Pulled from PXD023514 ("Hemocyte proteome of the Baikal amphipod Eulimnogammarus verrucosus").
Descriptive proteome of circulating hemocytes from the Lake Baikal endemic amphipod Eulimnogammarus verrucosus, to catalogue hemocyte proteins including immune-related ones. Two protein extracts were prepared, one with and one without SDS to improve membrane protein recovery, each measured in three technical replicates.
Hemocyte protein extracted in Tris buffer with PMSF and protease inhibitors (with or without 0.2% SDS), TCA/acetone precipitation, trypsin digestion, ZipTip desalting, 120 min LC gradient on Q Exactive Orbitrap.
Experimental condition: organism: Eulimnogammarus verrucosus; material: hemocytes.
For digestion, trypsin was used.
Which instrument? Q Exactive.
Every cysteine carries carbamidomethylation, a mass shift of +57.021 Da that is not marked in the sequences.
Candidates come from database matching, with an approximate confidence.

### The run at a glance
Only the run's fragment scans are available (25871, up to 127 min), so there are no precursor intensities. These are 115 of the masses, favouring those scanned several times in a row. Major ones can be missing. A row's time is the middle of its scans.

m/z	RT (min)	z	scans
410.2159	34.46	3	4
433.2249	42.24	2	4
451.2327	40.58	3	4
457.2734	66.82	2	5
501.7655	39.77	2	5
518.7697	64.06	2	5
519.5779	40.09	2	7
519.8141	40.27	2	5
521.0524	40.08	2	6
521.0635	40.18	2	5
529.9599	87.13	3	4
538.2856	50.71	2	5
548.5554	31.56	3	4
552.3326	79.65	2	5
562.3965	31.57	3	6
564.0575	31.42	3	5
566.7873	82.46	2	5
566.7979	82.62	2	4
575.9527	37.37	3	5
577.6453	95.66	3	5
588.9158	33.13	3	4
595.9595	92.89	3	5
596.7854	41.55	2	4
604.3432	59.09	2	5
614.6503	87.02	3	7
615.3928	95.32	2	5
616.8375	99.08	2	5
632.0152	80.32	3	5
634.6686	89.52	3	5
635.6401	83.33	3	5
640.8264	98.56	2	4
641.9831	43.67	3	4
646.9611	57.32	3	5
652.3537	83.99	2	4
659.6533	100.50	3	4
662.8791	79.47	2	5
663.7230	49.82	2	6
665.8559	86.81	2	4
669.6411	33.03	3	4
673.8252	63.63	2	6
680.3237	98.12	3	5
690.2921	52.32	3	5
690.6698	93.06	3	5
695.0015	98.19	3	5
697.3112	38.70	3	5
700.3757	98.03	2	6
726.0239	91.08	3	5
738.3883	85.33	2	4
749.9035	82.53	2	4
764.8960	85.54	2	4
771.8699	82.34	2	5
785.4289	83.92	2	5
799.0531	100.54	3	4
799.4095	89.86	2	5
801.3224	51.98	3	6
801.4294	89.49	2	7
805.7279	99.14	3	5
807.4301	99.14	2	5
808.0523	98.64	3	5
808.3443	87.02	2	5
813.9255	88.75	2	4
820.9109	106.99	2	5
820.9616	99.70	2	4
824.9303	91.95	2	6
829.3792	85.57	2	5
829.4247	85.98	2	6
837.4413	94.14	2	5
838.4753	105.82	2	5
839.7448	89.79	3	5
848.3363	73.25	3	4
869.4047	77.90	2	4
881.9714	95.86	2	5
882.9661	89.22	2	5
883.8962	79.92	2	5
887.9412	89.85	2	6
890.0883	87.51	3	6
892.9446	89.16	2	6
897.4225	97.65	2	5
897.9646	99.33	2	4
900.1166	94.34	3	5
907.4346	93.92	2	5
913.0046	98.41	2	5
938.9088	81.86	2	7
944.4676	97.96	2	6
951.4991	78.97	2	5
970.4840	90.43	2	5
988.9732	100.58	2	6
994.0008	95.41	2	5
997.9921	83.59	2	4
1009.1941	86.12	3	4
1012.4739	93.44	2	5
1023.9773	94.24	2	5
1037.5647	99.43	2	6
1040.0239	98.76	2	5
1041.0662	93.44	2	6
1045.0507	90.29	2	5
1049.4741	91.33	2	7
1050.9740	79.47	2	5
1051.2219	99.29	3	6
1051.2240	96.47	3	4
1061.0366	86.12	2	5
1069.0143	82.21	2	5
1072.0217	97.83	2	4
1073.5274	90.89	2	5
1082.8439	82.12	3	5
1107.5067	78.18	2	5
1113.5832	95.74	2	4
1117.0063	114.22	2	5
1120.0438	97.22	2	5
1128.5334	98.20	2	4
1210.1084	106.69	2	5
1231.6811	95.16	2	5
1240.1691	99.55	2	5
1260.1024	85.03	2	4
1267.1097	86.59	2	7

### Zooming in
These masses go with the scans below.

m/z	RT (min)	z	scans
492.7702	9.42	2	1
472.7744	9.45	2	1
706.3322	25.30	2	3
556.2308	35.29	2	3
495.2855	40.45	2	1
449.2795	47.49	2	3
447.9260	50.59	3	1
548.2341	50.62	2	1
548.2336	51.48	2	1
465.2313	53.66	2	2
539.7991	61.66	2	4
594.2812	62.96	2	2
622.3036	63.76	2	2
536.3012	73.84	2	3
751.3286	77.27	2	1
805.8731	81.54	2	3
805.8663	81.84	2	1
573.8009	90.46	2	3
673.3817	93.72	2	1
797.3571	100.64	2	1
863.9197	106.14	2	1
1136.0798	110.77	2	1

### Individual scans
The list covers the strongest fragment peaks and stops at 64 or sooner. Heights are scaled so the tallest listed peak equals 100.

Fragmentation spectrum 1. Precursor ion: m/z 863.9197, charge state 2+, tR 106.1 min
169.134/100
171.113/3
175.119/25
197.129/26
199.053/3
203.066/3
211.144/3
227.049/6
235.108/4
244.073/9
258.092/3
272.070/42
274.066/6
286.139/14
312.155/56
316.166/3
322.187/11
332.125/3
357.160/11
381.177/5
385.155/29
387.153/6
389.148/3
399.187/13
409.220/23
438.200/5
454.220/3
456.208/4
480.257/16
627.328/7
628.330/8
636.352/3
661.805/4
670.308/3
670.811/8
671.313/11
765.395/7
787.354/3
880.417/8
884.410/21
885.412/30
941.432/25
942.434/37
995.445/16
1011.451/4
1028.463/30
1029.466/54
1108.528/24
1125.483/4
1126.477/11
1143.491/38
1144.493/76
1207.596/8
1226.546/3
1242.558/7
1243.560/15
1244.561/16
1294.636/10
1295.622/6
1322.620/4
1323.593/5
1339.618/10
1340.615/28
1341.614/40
Assignments:
171.11: b2
175.12: y1
286.14: b3
636.35: y5
765.40: y6
880.42: y7
995.45: y8
1108.53: y9
1207.60: y10
1294.64: y11
Proposed peptides:
1. LGDFSVIDDEFNSIR	strong, 90%

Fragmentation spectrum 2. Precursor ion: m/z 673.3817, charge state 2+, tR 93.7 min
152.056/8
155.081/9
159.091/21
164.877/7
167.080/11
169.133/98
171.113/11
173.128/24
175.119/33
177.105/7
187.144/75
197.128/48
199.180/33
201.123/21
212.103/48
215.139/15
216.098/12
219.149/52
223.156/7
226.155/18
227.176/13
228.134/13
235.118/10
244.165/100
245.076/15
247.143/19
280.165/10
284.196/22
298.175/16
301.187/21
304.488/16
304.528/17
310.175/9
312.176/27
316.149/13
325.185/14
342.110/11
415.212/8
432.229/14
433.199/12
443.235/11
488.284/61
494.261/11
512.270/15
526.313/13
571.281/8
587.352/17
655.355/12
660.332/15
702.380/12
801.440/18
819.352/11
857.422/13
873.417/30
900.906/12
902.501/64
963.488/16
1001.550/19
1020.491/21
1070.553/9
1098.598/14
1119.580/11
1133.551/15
Assignments:
219.15: a2
226.16: y2-H2O
244.17: y2
247.14: b2
280.17: internal-PVT-H2O
298.18: internal-PVT
316.15: internal-TVD
443.24: y8-NH3²⁺
488.28: y4
512.27: internal-PVTVD
526.31: b5-H2O
587.35: y5
702.38: y6
801.44: y7
902.50: y8
1001.55: y9
1098.60: y10
Proposed peptides:
1. VFPVTVDVPFPK isolated at M+1	very strong, 99%

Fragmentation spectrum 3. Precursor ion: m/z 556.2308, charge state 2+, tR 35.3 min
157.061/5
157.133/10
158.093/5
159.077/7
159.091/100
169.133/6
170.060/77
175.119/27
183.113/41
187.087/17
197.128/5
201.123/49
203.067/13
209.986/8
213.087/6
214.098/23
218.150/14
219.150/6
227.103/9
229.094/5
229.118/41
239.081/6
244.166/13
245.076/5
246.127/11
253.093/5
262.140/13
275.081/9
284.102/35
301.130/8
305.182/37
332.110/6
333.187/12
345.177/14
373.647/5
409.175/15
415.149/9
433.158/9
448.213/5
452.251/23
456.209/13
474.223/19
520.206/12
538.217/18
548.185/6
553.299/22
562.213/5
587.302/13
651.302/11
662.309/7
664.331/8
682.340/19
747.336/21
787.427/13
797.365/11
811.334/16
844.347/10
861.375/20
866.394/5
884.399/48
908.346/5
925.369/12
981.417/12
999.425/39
Assignments:
159.09: imm W
262.14: y2
284.10: b2-NH3
301.13: b2
345.18: y3-CH4SO
409.18: y3
474.22: y4-CH4SO
520.21: y4-H2O
538.22: y4
587.30: y5-CH4SO
651.30: y5
747.34: y6-CH4SO
811.33: y6
861.38: y7-CH4SO
908.35: y7-NH3
925.37: y7
Proposed peptides:
1. WNCIEM(ox)DK	very strong, 99%

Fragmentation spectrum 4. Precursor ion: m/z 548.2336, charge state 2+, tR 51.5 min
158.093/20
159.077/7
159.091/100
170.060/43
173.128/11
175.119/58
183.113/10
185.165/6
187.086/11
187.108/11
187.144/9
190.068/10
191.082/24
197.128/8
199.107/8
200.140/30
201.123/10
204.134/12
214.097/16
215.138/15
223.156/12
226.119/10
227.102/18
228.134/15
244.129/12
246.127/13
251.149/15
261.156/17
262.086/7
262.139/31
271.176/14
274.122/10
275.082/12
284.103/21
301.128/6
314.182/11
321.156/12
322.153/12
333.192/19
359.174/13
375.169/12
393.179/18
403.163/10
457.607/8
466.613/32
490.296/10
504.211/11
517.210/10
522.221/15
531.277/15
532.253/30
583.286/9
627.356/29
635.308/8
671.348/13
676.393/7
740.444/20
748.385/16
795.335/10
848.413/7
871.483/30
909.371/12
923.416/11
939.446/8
Against scan 3, the neutral mass is about 15.99 Da lighter. The peaks in common include that scan's b2 and y2. Moved by the same mass: that scan's y3 to 393.18, y4 to 522.22, y5 to 635.31, y6 to 795.34, y7 to 909.37.
Assignments:
159.09: imm W
244.13: y2-H2O
262.14: y2
284.10: b2-NH3
301.13: b2
375.17: y3-H2O
393.18: y3
403.16: internal-CIE
504.21: y4-H2O
517.21: internal-NCIE
522.22: y4
635.31: y5
795.34: y6
909.37: y7
Proposed peptides:
1. WNCIEMDK	very strong, 99%

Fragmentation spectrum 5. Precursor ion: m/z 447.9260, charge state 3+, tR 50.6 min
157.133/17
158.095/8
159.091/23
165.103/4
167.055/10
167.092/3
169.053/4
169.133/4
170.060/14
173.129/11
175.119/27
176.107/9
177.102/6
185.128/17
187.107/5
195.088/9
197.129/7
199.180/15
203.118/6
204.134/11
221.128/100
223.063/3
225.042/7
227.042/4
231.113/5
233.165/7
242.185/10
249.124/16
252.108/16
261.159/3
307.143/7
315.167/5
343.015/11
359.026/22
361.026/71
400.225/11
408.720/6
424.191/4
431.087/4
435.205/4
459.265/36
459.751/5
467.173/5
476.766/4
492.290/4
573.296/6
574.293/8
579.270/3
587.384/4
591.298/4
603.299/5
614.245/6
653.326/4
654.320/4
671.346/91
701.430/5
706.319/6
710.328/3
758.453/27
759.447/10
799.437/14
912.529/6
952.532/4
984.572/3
Assignments:
158.10: y1-NH3
175.12: y1
199.18: a2
476.77: y9²⁺
587.38: y5
701.43: y6
758.45: y7
952.53: y9
Proposed peptides:
1. LLYGHGNSVIIR	strong, 90%

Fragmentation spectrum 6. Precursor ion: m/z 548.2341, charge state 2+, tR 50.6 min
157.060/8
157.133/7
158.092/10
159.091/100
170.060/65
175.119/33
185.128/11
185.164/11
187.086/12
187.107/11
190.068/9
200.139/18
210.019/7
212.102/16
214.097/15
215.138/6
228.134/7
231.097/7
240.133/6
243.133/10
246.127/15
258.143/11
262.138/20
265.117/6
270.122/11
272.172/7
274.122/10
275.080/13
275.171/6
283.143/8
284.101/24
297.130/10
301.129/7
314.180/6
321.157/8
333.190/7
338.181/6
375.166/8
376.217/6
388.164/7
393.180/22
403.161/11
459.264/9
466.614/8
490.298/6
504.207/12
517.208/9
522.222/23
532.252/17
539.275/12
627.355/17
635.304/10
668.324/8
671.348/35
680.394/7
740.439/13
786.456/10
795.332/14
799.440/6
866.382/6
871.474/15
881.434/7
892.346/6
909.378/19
The same precursor as scan 4. The peaks in common include that scan's b2, y2, y3, y4, y5, y6 and y7.
Assignments:
159.09: imm W
262.14: y2
284.10: b2-NH3
301.13: b2
375.17: y3-H2O
388.16: internal-NCI
393.18: y3
403.16: internal-CIE
504.21: y4-H2O
517.21: internal-NCIE
522.22: y4
635.30: y5
795.33: y6
892.35: y7-NH3
909.38: y7
Proposed peptides:
1. WNCIEMDK	very strong, 99%

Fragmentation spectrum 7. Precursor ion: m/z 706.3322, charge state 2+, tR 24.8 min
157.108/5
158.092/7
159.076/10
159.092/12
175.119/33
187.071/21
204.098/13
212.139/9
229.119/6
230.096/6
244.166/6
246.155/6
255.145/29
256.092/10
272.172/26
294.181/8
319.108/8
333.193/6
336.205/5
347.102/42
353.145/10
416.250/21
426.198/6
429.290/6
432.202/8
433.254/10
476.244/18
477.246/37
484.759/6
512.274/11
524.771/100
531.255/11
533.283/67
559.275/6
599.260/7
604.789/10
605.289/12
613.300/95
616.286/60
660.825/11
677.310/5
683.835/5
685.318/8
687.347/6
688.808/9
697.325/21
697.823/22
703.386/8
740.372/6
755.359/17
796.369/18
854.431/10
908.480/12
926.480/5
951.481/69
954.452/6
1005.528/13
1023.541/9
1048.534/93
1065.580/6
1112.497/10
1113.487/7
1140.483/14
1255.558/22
Assignments: none
Proposed peptides: unidentified

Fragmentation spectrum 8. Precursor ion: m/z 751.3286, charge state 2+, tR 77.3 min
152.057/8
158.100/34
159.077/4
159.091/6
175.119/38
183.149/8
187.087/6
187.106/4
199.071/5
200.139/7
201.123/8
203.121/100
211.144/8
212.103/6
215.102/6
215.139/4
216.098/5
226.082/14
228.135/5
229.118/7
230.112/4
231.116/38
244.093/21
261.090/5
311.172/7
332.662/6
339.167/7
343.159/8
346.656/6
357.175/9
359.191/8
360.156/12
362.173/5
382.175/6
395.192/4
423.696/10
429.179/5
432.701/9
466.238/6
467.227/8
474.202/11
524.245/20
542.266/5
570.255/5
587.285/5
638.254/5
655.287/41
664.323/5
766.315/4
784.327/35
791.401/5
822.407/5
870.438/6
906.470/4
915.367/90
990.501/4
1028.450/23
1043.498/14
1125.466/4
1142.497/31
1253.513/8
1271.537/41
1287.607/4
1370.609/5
Assignments:
175.12: y1
200.14: internal-NI-CO
201.12: internal-VE-CO
203.12: a2
216.10: internal-EN-CO
226.08: internal-EN-H2O
228.14: internal-NI
229.12: internal-VE
231.12: b2
244.09: internal-EN
261.09: internal-ME
339.17: internal-ENI-H2O
343.16: internal-VEN
357.18: internal-ENI
360.16: b3
467.23: y3
474.20: b4
524.25: y4
570.26: b5-NH3
587.29: b5
638.25: y5-NH3
655.29: y5
766.32: y6-H2O
784.33: y6
915.37: y7
1028.45: y8
1125.47: y9-NH3
1142.50: y9
1271.54: y10
1370.61: y11
Proposed peptides:
1. MVENIMEMGYER	very strong, 99%

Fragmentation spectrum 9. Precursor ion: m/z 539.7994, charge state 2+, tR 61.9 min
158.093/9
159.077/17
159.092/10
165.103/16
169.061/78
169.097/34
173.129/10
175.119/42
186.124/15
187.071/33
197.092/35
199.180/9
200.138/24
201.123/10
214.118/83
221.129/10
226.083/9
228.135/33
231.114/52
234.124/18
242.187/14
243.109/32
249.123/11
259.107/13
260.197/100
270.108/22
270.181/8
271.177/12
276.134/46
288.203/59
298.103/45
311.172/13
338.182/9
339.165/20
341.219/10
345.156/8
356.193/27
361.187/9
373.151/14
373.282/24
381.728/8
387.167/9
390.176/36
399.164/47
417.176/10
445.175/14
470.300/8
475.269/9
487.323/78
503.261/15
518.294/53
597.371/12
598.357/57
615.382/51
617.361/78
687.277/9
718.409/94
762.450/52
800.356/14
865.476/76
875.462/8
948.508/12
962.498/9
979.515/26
Assignments:
158.09: y1-NH3
175.12: y1
186.12: a2
197.09: b2-NH3
214.12: b2
271.18: y2-NH3
288.20: y2
361.19: b3
518.29: y4
617.36: y5
718.41: y6
865.48: y7
962.50: y8-NH3
979.52: y8
Proposed peptides:
1. VNFTVTEIR	very strong, 99%

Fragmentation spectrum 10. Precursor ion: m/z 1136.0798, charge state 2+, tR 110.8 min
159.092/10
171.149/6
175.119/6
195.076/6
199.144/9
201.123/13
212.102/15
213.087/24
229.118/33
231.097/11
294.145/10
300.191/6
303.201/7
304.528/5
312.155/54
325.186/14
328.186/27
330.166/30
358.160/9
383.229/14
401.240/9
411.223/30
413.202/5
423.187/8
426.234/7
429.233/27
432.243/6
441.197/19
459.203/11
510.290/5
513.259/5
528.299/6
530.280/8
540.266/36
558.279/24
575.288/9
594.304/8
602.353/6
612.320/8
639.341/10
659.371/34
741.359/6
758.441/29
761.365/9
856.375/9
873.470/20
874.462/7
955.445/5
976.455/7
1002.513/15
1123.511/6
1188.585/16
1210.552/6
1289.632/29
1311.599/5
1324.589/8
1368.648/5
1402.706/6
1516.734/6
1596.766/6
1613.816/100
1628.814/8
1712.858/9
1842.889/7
Assignments:
159.09: imm W
171.15: internal-VV-CO
199.14: internal-VV
201.12: internal-TV
212.10: internal-PN
213.09: b2-H2O
229.12: internal-VE
231.10: b2
300.19: internal-TVV
303.20: y3
312.16: b3-H2O
325.19: internal-PNI
328.19: internal-VVE
330.17: b3
401.24: a4
411.22: b4-H2O
426.23: internal-PNIT
429.23: b4
432.24: y4
528.30: y5-NH3
530.28: a5
540.27: b5-H2O
558.28: b5
602.35: y6
639.34: b6-H2O
659.37: y7
741.36: internal-PNITWQ(deam)
758.44: y8
873.47: y9
1002.51: y10
1188.59: y11
1289.63: y12
1402.71: y13
1516.73: y14
1596.77: y15-NH3
1613.82: y15
1712.86: y16
Proposed peptides:
1. ETVVEVPNITWQ(deam)DVGGLEGVK isolated at M+1	strong, 90%

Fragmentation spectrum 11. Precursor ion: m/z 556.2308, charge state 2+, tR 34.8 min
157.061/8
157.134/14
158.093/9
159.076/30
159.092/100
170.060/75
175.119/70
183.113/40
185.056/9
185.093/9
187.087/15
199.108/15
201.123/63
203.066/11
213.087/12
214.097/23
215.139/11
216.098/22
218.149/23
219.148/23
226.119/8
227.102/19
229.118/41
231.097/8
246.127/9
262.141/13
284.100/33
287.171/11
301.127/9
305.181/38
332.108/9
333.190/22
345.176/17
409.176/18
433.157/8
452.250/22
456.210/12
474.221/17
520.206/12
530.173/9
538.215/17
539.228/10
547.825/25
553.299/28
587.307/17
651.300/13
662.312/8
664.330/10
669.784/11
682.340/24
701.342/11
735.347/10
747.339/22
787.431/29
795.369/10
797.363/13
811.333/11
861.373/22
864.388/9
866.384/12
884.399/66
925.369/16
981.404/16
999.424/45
The same precursor as scan 3. Recurring here: scan 3's b2, y2, y3, y4, y5, y6 and y7.
Assignments:
159.09: imm W
262.14: y2
284.10: b2-NH3
301.13: b2
345.18: y3-CH4SO
409.18: y3
433.16: a3
474.22: y4-CH4SO
520.21: y4-H2O
538.22: y4
651.30: y5
811.33: y6
861.37: y7-CH4SO
925.37: y7
Proposed peptides:
1. WNCIEM(ox)DK	very strong, 99%

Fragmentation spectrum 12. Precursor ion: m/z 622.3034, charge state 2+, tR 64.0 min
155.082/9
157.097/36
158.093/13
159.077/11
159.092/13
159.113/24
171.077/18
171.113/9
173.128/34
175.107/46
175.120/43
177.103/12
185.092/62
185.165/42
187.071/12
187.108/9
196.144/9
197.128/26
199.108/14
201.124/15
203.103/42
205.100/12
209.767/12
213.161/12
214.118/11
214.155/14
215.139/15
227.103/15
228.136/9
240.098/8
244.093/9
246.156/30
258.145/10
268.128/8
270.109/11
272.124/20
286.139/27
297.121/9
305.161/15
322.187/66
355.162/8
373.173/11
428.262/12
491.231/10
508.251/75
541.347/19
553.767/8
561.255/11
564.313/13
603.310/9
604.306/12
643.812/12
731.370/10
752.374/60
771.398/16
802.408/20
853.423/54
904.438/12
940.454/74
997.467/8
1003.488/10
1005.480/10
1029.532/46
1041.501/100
Assignments:
158.09: y1-NH3
159.08: internal-GE-CO
171.11: internal-LG
175.11: a2
175.12: y1
185.09: b2-H2O
187.07: internal-GE
203.10: b2
286.14: b3-H2O
305.16: y2-NH3
322.19: y2
373.17: b4-H2O
508.25: y4
604.31: y5-NH3
752.37: y6
853.42: y7
940.45: y8
1041.50: y9
Proposed peptides:
1. TTTSTMLGEFR	very strong, 99%

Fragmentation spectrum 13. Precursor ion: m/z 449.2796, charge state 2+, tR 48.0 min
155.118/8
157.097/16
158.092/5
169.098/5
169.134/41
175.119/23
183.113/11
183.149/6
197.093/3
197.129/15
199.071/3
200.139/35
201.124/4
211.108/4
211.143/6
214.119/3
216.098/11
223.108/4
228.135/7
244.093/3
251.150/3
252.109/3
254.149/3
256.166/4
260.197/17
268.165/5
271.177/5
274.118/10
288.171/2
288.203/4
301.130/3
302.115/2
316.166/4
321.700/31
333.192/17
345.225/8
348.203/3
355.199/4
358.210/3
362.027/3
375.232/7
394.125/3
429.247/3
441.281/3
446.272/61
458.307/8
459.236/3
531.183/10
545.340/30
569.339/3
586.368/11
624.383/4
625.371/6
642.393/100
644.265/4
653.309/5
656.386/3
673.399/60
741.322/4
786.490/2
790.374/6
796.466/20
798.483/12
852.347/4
Assignments:
157.10: b2
158.09: y1-NH3
169.13: internal-VP-CO
175.12: y1
183.11: internal-SL-H2O
197.13: internal-VP
201.12: internal-SL
254.15: internal-GVP
256.17: b3
268.17: internal-PVA
271.18: y2-NH3
288.20: y2
321.70: y6²⁺
355.20: internal-PVAS
358.21: y3-NH3
375.23: y3
429.25: y4-NH3
446.27: y4
545.34: y5
624.38: y6-H2O
625.37: y6-NH3
642.39: y6
798.48: y8
Proposed peptides:
1. VGVPVASLR	very strong, 99%

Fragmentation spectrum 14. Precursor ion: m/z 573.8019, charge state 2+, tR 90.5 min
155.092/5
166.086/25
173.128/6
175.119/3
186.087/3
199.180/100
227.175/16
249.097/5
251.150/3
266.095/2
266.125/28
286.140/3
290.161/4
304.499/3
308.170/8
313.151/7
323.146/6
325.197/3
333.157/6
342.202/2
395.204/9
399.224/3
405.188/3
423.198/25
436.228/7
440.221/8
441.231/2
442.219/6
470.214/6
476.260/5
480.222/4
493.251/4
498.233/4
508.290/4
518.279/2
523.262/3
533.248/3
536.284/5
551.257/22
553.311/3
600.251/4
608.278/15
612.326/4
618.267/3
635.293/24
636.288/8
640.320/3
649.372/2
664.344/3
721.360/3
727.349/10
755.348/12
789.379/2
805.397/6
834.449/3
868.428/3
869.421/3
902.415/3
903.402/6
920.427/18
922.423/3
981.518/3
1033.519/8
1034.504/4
Assignments:
166.09: y1
186.09: internal-QG
199.18: a2
227.18: b2
251.15: internal-IH
266.13: internal-HQ
286.14: internal-LDG
308.17: internal-GIH
313.15: y2
323.15: internal-HQG
333.16: internal-QGF
342.20: b3
399.22: b4
423.20: internal-DGIH
436.23: internal-GIHQ
470.21: internal-HQGF
480.22: y4-H2O
498.23: y4
618.27: y5-NH3
635.29: y5
649.37: b6
805.40: y7
834.45: b8
902.42: y8-H2O
903.40: y8-NH3
920.43: y8
981.52: b9
1033.52: y9
Proposed peptides:
1. LLDGIHQGFF	very strong, 99%

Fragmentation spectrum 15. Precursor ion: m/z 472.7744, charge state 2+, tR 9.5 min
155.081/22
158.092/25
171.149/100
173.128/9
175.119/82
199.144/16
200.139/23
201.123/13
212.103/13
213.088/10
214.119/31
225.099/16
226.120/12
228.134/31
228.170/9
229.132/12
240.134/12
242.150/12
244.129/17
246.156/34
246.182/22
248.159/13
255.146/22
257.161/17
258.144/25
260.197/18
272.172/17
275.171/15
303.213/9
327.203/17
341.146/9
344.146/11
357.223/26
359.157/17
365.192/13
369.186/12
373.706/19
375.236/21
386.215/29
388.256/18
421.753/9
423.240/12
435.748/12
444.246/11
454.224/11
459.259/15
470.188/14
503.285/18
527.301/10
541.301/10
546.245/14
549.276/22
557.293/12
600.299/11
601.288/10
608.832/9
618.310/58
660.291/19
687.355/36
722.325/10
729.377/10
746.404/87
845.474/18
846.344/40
Assignments:
171.15: a2
199.14: b2
257.16: y2-H2O
258.14: y2-NH3
275.17: y2
344.15: internal-DDI
359.16: internal-KDD
365.19: y6-NH3²⁺
373.71: y6²⁺
388.26: y3
423.24: y7²⁺
503.29: y4
557.29: b5
600.30: y5-H2O
601.29: y5-NH3
618.31: y5
729.38: y6-NH3
746.40: y6
845.47: y7
Proposed peptides:
1. VVKDDIQK	very strong, 99%

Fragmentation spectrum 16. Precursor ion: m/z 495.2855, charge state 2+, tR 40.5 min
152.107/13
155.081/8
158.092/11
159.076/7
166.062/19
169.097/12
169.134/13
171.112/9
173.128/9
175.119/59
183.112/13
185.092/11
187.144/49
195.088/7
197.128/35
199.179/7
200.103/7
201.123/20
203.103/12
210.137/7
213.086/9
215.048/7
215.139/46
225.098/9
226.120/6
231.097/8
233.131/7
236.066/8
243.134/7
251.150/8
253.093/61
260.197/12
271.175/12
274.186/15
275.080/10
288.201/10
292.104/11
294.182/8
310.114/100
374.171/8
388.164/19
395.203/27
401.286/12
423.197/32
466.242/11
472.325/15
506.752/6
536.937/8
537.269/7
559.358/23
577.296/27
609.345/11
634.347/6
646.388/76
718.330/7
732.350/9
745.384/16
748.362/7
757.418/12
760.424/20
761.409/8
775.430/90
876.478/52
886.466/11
Assignments:
158.09: y1-NH3
159.08: internal-SA
175.12: y1
187.14: a2
197.13: b2-H2O
203.10: internal-TE-CO
213.09: internal-TE-H2O
215.14: b2
231.10: internal-TE
271.18: y2-NH3
288.20: y2
401.29: y3
472.33: y4
559.36: y5
646.39: y6
757.42: y7-H2O
775.43: y7
876.48: y8
Proposed peptides:
1. LTESSAIIR	very strong, 99%

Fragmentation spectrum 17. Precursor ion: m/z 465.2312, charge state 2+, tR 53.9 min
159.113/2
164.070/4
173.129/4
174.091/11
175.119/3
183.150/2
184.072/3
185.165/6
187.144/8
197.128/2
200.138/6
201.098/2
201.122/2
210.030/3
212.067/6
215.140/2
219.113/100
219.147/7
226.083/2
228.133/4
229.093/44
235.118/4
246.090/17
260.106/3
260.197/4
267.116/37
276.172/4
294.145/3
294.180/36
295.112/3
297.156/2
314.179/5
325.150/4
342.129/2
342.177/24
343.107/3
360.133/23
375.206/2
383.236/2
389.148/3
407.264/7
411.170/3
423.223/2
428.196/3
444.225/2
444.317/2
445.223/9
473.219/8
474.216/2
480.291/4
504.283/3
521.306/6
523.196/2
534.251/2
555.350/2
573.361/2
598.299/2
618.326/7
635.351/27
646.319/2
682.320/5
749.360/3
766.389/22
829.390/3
Assignments:
267.12: a2
276.17: y2-H2O
294.18: y2
295.11: b2
342.18: internal-NNI
360.13: internal-MNN
407.26: y3
473.22: internal-MNNI
504.28: y4-NH3
521.31: y4
523.20: b4
618.33: y5-NH3
635.35: y5
749.36: y6-NH3
766.39: y6
Proposed peptides:
1. YMNNIFK	very strong, 99%

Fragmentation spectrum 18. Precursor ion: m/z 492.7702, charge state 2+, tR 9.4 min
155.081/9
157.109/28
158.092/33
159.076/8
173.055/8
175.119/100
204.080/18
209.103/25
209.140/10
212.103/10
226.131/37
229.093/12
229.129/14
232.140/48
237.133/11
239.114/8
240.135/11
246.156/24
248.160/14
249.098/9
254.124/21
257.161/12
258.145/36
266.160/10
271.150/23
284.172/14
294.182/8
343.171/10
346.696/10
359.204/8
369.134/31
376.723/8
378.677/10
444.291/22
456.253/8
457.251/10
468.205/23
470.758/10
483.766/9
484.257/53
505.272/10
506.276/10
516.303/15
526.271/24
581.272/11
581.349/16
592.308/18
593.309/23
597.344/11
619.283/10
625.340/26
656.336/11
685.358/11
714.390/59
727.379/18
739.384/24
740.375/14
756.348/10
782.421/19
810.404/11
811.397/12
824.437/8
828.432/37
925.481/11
Assignments:
157.11: y1-H2O
158.09: y1-NH3
175.12: y1
229.13: y2-NH3
240.14: internal-TGV-H2O
246.16: y2
254.12: b2-NH3
258.15: internal-TGV
271.15: b2
343.17: y3-NH3
483.77: precursor-H2O²⁺
484.26: precursor-NH3²⁺
526.27: b5
597.34: a6
625.34: b6
714.39: y7
739.38: b7
828.43: y8
Proposed peptides:
1. RNPTGVNAR	very strong, 99%

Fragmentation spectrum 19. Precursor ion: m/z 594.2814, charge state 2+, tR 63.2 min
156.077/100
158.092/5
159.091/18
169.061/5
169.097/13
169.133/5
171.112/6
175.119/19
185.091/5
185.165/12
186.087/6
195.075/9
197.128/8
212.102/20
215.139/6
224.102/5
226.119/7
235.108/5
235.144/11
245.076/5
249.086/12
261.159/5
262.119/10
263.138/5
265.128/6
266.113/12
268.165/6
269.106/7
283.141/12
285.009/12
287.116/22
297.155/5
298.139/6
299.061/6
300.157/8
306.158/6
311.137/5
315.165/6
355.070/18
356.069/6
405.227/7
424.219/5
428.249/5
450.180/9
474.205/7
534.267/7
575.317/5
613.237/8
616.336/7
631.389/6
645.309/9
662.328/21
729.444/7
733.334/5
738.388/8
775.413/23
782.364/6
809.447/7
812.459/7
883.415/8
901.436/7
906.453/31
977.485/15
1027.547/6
Assignments:
156.08: y1
169.10: b2-NH3
269.11: y2-H2O
287.12: y2
297.16: b3-H2O
298.14: b3-NH3
300.16: internal-GEL
315.17: b3
424.22: internal-LFY
428.25: b4
450.18: y3
575.32: b5
613.24: y4
738.39: b6
901.44: b7
Proposed peptides:
1. KGELFYYMH	very strong, 99%

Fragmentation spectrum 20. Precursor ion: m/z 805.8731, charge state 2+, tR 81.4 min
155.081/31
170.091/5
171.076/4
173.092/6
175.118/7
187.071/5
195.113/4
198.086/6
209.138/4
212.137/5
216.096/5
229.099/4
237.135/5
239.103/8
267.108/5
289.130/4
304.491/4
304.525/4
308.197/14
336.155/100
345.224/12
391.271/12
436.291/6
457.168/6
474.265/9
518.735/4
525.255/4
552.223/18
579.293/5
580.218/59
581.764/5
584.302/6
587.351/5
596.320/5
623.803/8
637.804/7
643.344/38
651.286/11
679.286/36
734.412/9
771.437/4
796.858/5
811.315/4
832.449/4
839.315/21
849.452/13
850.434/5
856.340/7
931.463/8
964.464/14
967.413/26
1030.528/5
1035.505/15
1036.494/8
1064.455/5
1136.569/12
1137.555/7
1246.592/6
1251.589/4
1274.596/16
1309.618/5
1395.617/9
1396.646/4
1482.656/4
Assignments:
175.12: y1
198.09: b2-H2O
216.10: b2
345.22: y3
457.17: b5-H2O
474.27: y4
587.35: y5
734.41: y6
796.86: precursor-H2O²⁺
849.45: y7
964.46: y8
1035.51: y9
1136.57: y10
1251.59: y11
1395.62: y13
1482.66: y14
Proposed peptides:
1. QSSGDTADDFIEGLR	strong, 90%

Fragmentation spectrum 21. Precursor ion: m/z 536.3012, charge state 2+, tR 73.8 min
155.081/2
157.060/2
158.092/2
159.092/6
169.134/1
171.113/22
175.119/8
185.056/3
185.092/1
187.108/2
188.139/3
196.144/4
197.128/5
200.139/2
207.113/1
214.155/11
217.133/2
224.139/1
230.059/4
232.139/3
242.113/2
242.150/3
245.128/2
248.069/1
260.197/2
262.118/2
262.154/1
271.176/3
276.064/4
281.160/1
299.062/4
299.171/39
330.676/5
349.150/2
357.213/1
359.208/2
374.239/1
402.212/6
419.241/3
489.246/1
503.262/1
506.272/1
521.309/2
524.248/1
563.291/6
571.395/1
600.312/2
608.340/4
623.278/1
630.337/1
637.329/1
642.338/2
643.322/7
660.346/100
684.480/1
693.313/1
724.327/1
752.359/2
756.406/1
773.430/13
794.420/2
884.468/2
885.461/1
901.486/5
Assignments:
155.08: internal-PG
158.09: y1-NH3
171.11: b2
175.12: y1
185.09: internal-SP
214.16: internal-IQ-CO
217.13: internal-PF-CO
242.11: internal-PGS
242.15: internal-IQ
245.13: internal-PF
271.18: a3
281.16: b3-H2O
299.17: b3
330.68: y6²⁺
402.21: y3-NH3
419.24: y3
489.25: y4-NH3
506.27: y4
563.29: y5
642.34: y6-H2O
643.32: y6-NH3
660.35: y6
756.41: y7-NH3
773.43: y7
884.47: y8-NH3
901.49: y8
Proposed peptides:
1. GIQIPGSPFR	very strong, 99%

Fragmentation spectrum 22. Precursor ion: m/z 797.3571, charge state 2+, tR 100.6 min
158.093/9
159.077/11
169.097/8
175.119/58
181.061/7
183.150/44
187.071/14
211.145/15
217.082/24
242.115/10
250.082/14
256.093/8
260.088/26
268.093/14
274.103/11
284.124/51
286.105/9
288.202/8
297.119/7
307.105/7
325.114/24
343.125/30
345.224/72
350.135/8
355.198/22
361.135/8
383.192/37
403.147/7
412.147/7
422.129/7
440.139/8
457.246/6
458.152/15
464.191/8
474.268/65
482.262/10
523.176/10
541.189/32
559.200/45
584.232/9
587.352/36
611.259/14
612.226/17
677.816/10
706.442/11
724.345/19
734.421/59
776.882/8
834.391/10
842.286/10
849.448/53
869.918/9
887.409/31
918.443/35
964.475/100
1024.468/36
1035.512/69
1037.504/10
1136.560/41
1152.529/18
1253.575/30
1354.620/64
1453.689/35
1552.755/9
Against scan 20, the neutral mass is about 17.03 Da lighter. The peaks in common include that scan's y3, y4, y5, y6, y7, y8, y9 and y10.
Assignments:
158.09: y1-NH3
159.08: internal-AD-CO
175.12: y1
181.06: b2-H2O
187.07: internal-AD
217.08: internal-DT
256.09: internal-GDT-H2O
260.09: internal-SGD
268.09: b3-H2O
274.10: internal-GDT
286.11: b3
288.20: y2
325.11: b4-H2O
343.13: b4
345.22: y3
361.14: internal-SGDT
403.15: internal-DTAD
440.14: b5-H2O
457.25: y4-NH3
458.15: b5
474.27: y4
541.19: b6-H2O
559.20: b6
587.35: y5
612.23: b7-H2O
734.42: y6
842.29: b9-H2O
849.45: y7
964.48: y8
1035.51: y9
1136.56: y10
Proposed peptides:
1. (pyro)-QSSGDTADDFIEGLR	very strong, 99%

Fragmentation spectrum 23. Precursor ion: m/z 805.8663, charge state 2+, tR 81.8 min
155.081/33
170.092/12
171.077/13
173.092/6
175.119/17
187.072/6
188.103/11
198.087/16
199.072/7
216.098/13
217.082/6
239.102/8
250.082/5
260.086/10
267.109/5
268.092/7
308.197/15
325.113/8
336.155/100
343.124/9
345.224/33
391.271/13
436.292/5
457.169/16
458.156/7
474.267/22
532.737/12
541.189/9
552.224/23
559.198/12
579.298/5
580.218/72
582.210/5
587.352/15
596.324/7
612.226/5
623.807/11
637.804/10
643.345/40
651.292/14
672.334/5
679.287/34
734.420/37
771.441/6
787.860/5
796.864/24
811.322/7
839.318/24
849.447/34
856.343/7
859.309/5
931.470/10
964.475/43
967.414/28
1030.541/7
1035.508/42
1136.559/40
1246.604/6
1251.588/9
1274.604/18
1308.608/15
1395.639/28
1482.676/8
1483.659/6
The same precursor as scan 20 and at about the same time. Shared peaks include that scan's y6, y7, y8, y9, y10, y11, y13 and y14.
Assignments:
155.08: internal-TA-H2O
173.09: internal-TA
175.12: y1
187.07: internal-AD
188.10: a2
198.09: b2-H2O
199.07: b2-NH3
216.10: b2
217.08: internal-DT
260.09: internal-SGD
343.12: b4-NH3
345.22: y3
457.17: b5-H2O
458.16: b5-NH3
474.27: y4
559.20: b6-NH3
587.35: y5
734.42: y6
796.86: precursor-H2O²⁺
849.45: y7
859.31: b9-H2O
964.48: y8
1035.51: y9
1136.56: y10
1251.59: y11
1308.61: y12
1395.64: y13
1482.68: y14
Proposed peptides:
1. QSSGDTADDFIEGLR	very strong, 99%

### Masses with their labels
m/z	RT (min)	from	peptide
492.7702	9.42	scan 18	RNPTGVNAR
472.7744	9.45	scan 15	VVKDDIQK
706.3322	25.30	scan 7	no label
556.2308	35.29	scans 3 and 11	WNCIEM(ox)DK
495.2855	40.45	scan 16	LTESSAIIR
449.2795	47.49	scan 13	VGVPVASLR
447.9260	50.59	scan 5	LLYGHGNSVIIR
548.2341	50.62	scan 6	WNCIEMDK
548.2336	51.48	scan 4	WNCIEMDK
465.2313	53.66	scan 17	YMNNIFK
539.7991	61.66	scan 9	VNFTVTEIR
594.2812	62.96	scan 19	KGELFYYMH
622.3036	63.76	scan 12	TTTSTMLGEFR
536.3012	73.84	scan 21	GIQIPGSPFR
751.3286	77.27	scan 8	MVENIMEMGYER
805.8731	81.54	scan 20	QSSGDTADDFIEGLR
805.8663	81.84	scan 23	QSSGDTADDFIEGLR
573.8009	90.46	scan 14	LLDGIHQGFF
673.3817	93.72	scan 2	VFPVTVDVPFPK isolated at M+1
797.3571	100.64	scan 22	(pyro)-QSSGDTADDFIEGLR
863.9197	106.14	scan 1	LGDFSVIDDEFNSIR
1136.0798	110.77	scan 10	ETVVEVPNITWQ(deam)DVGGLEGVK isolated at M+1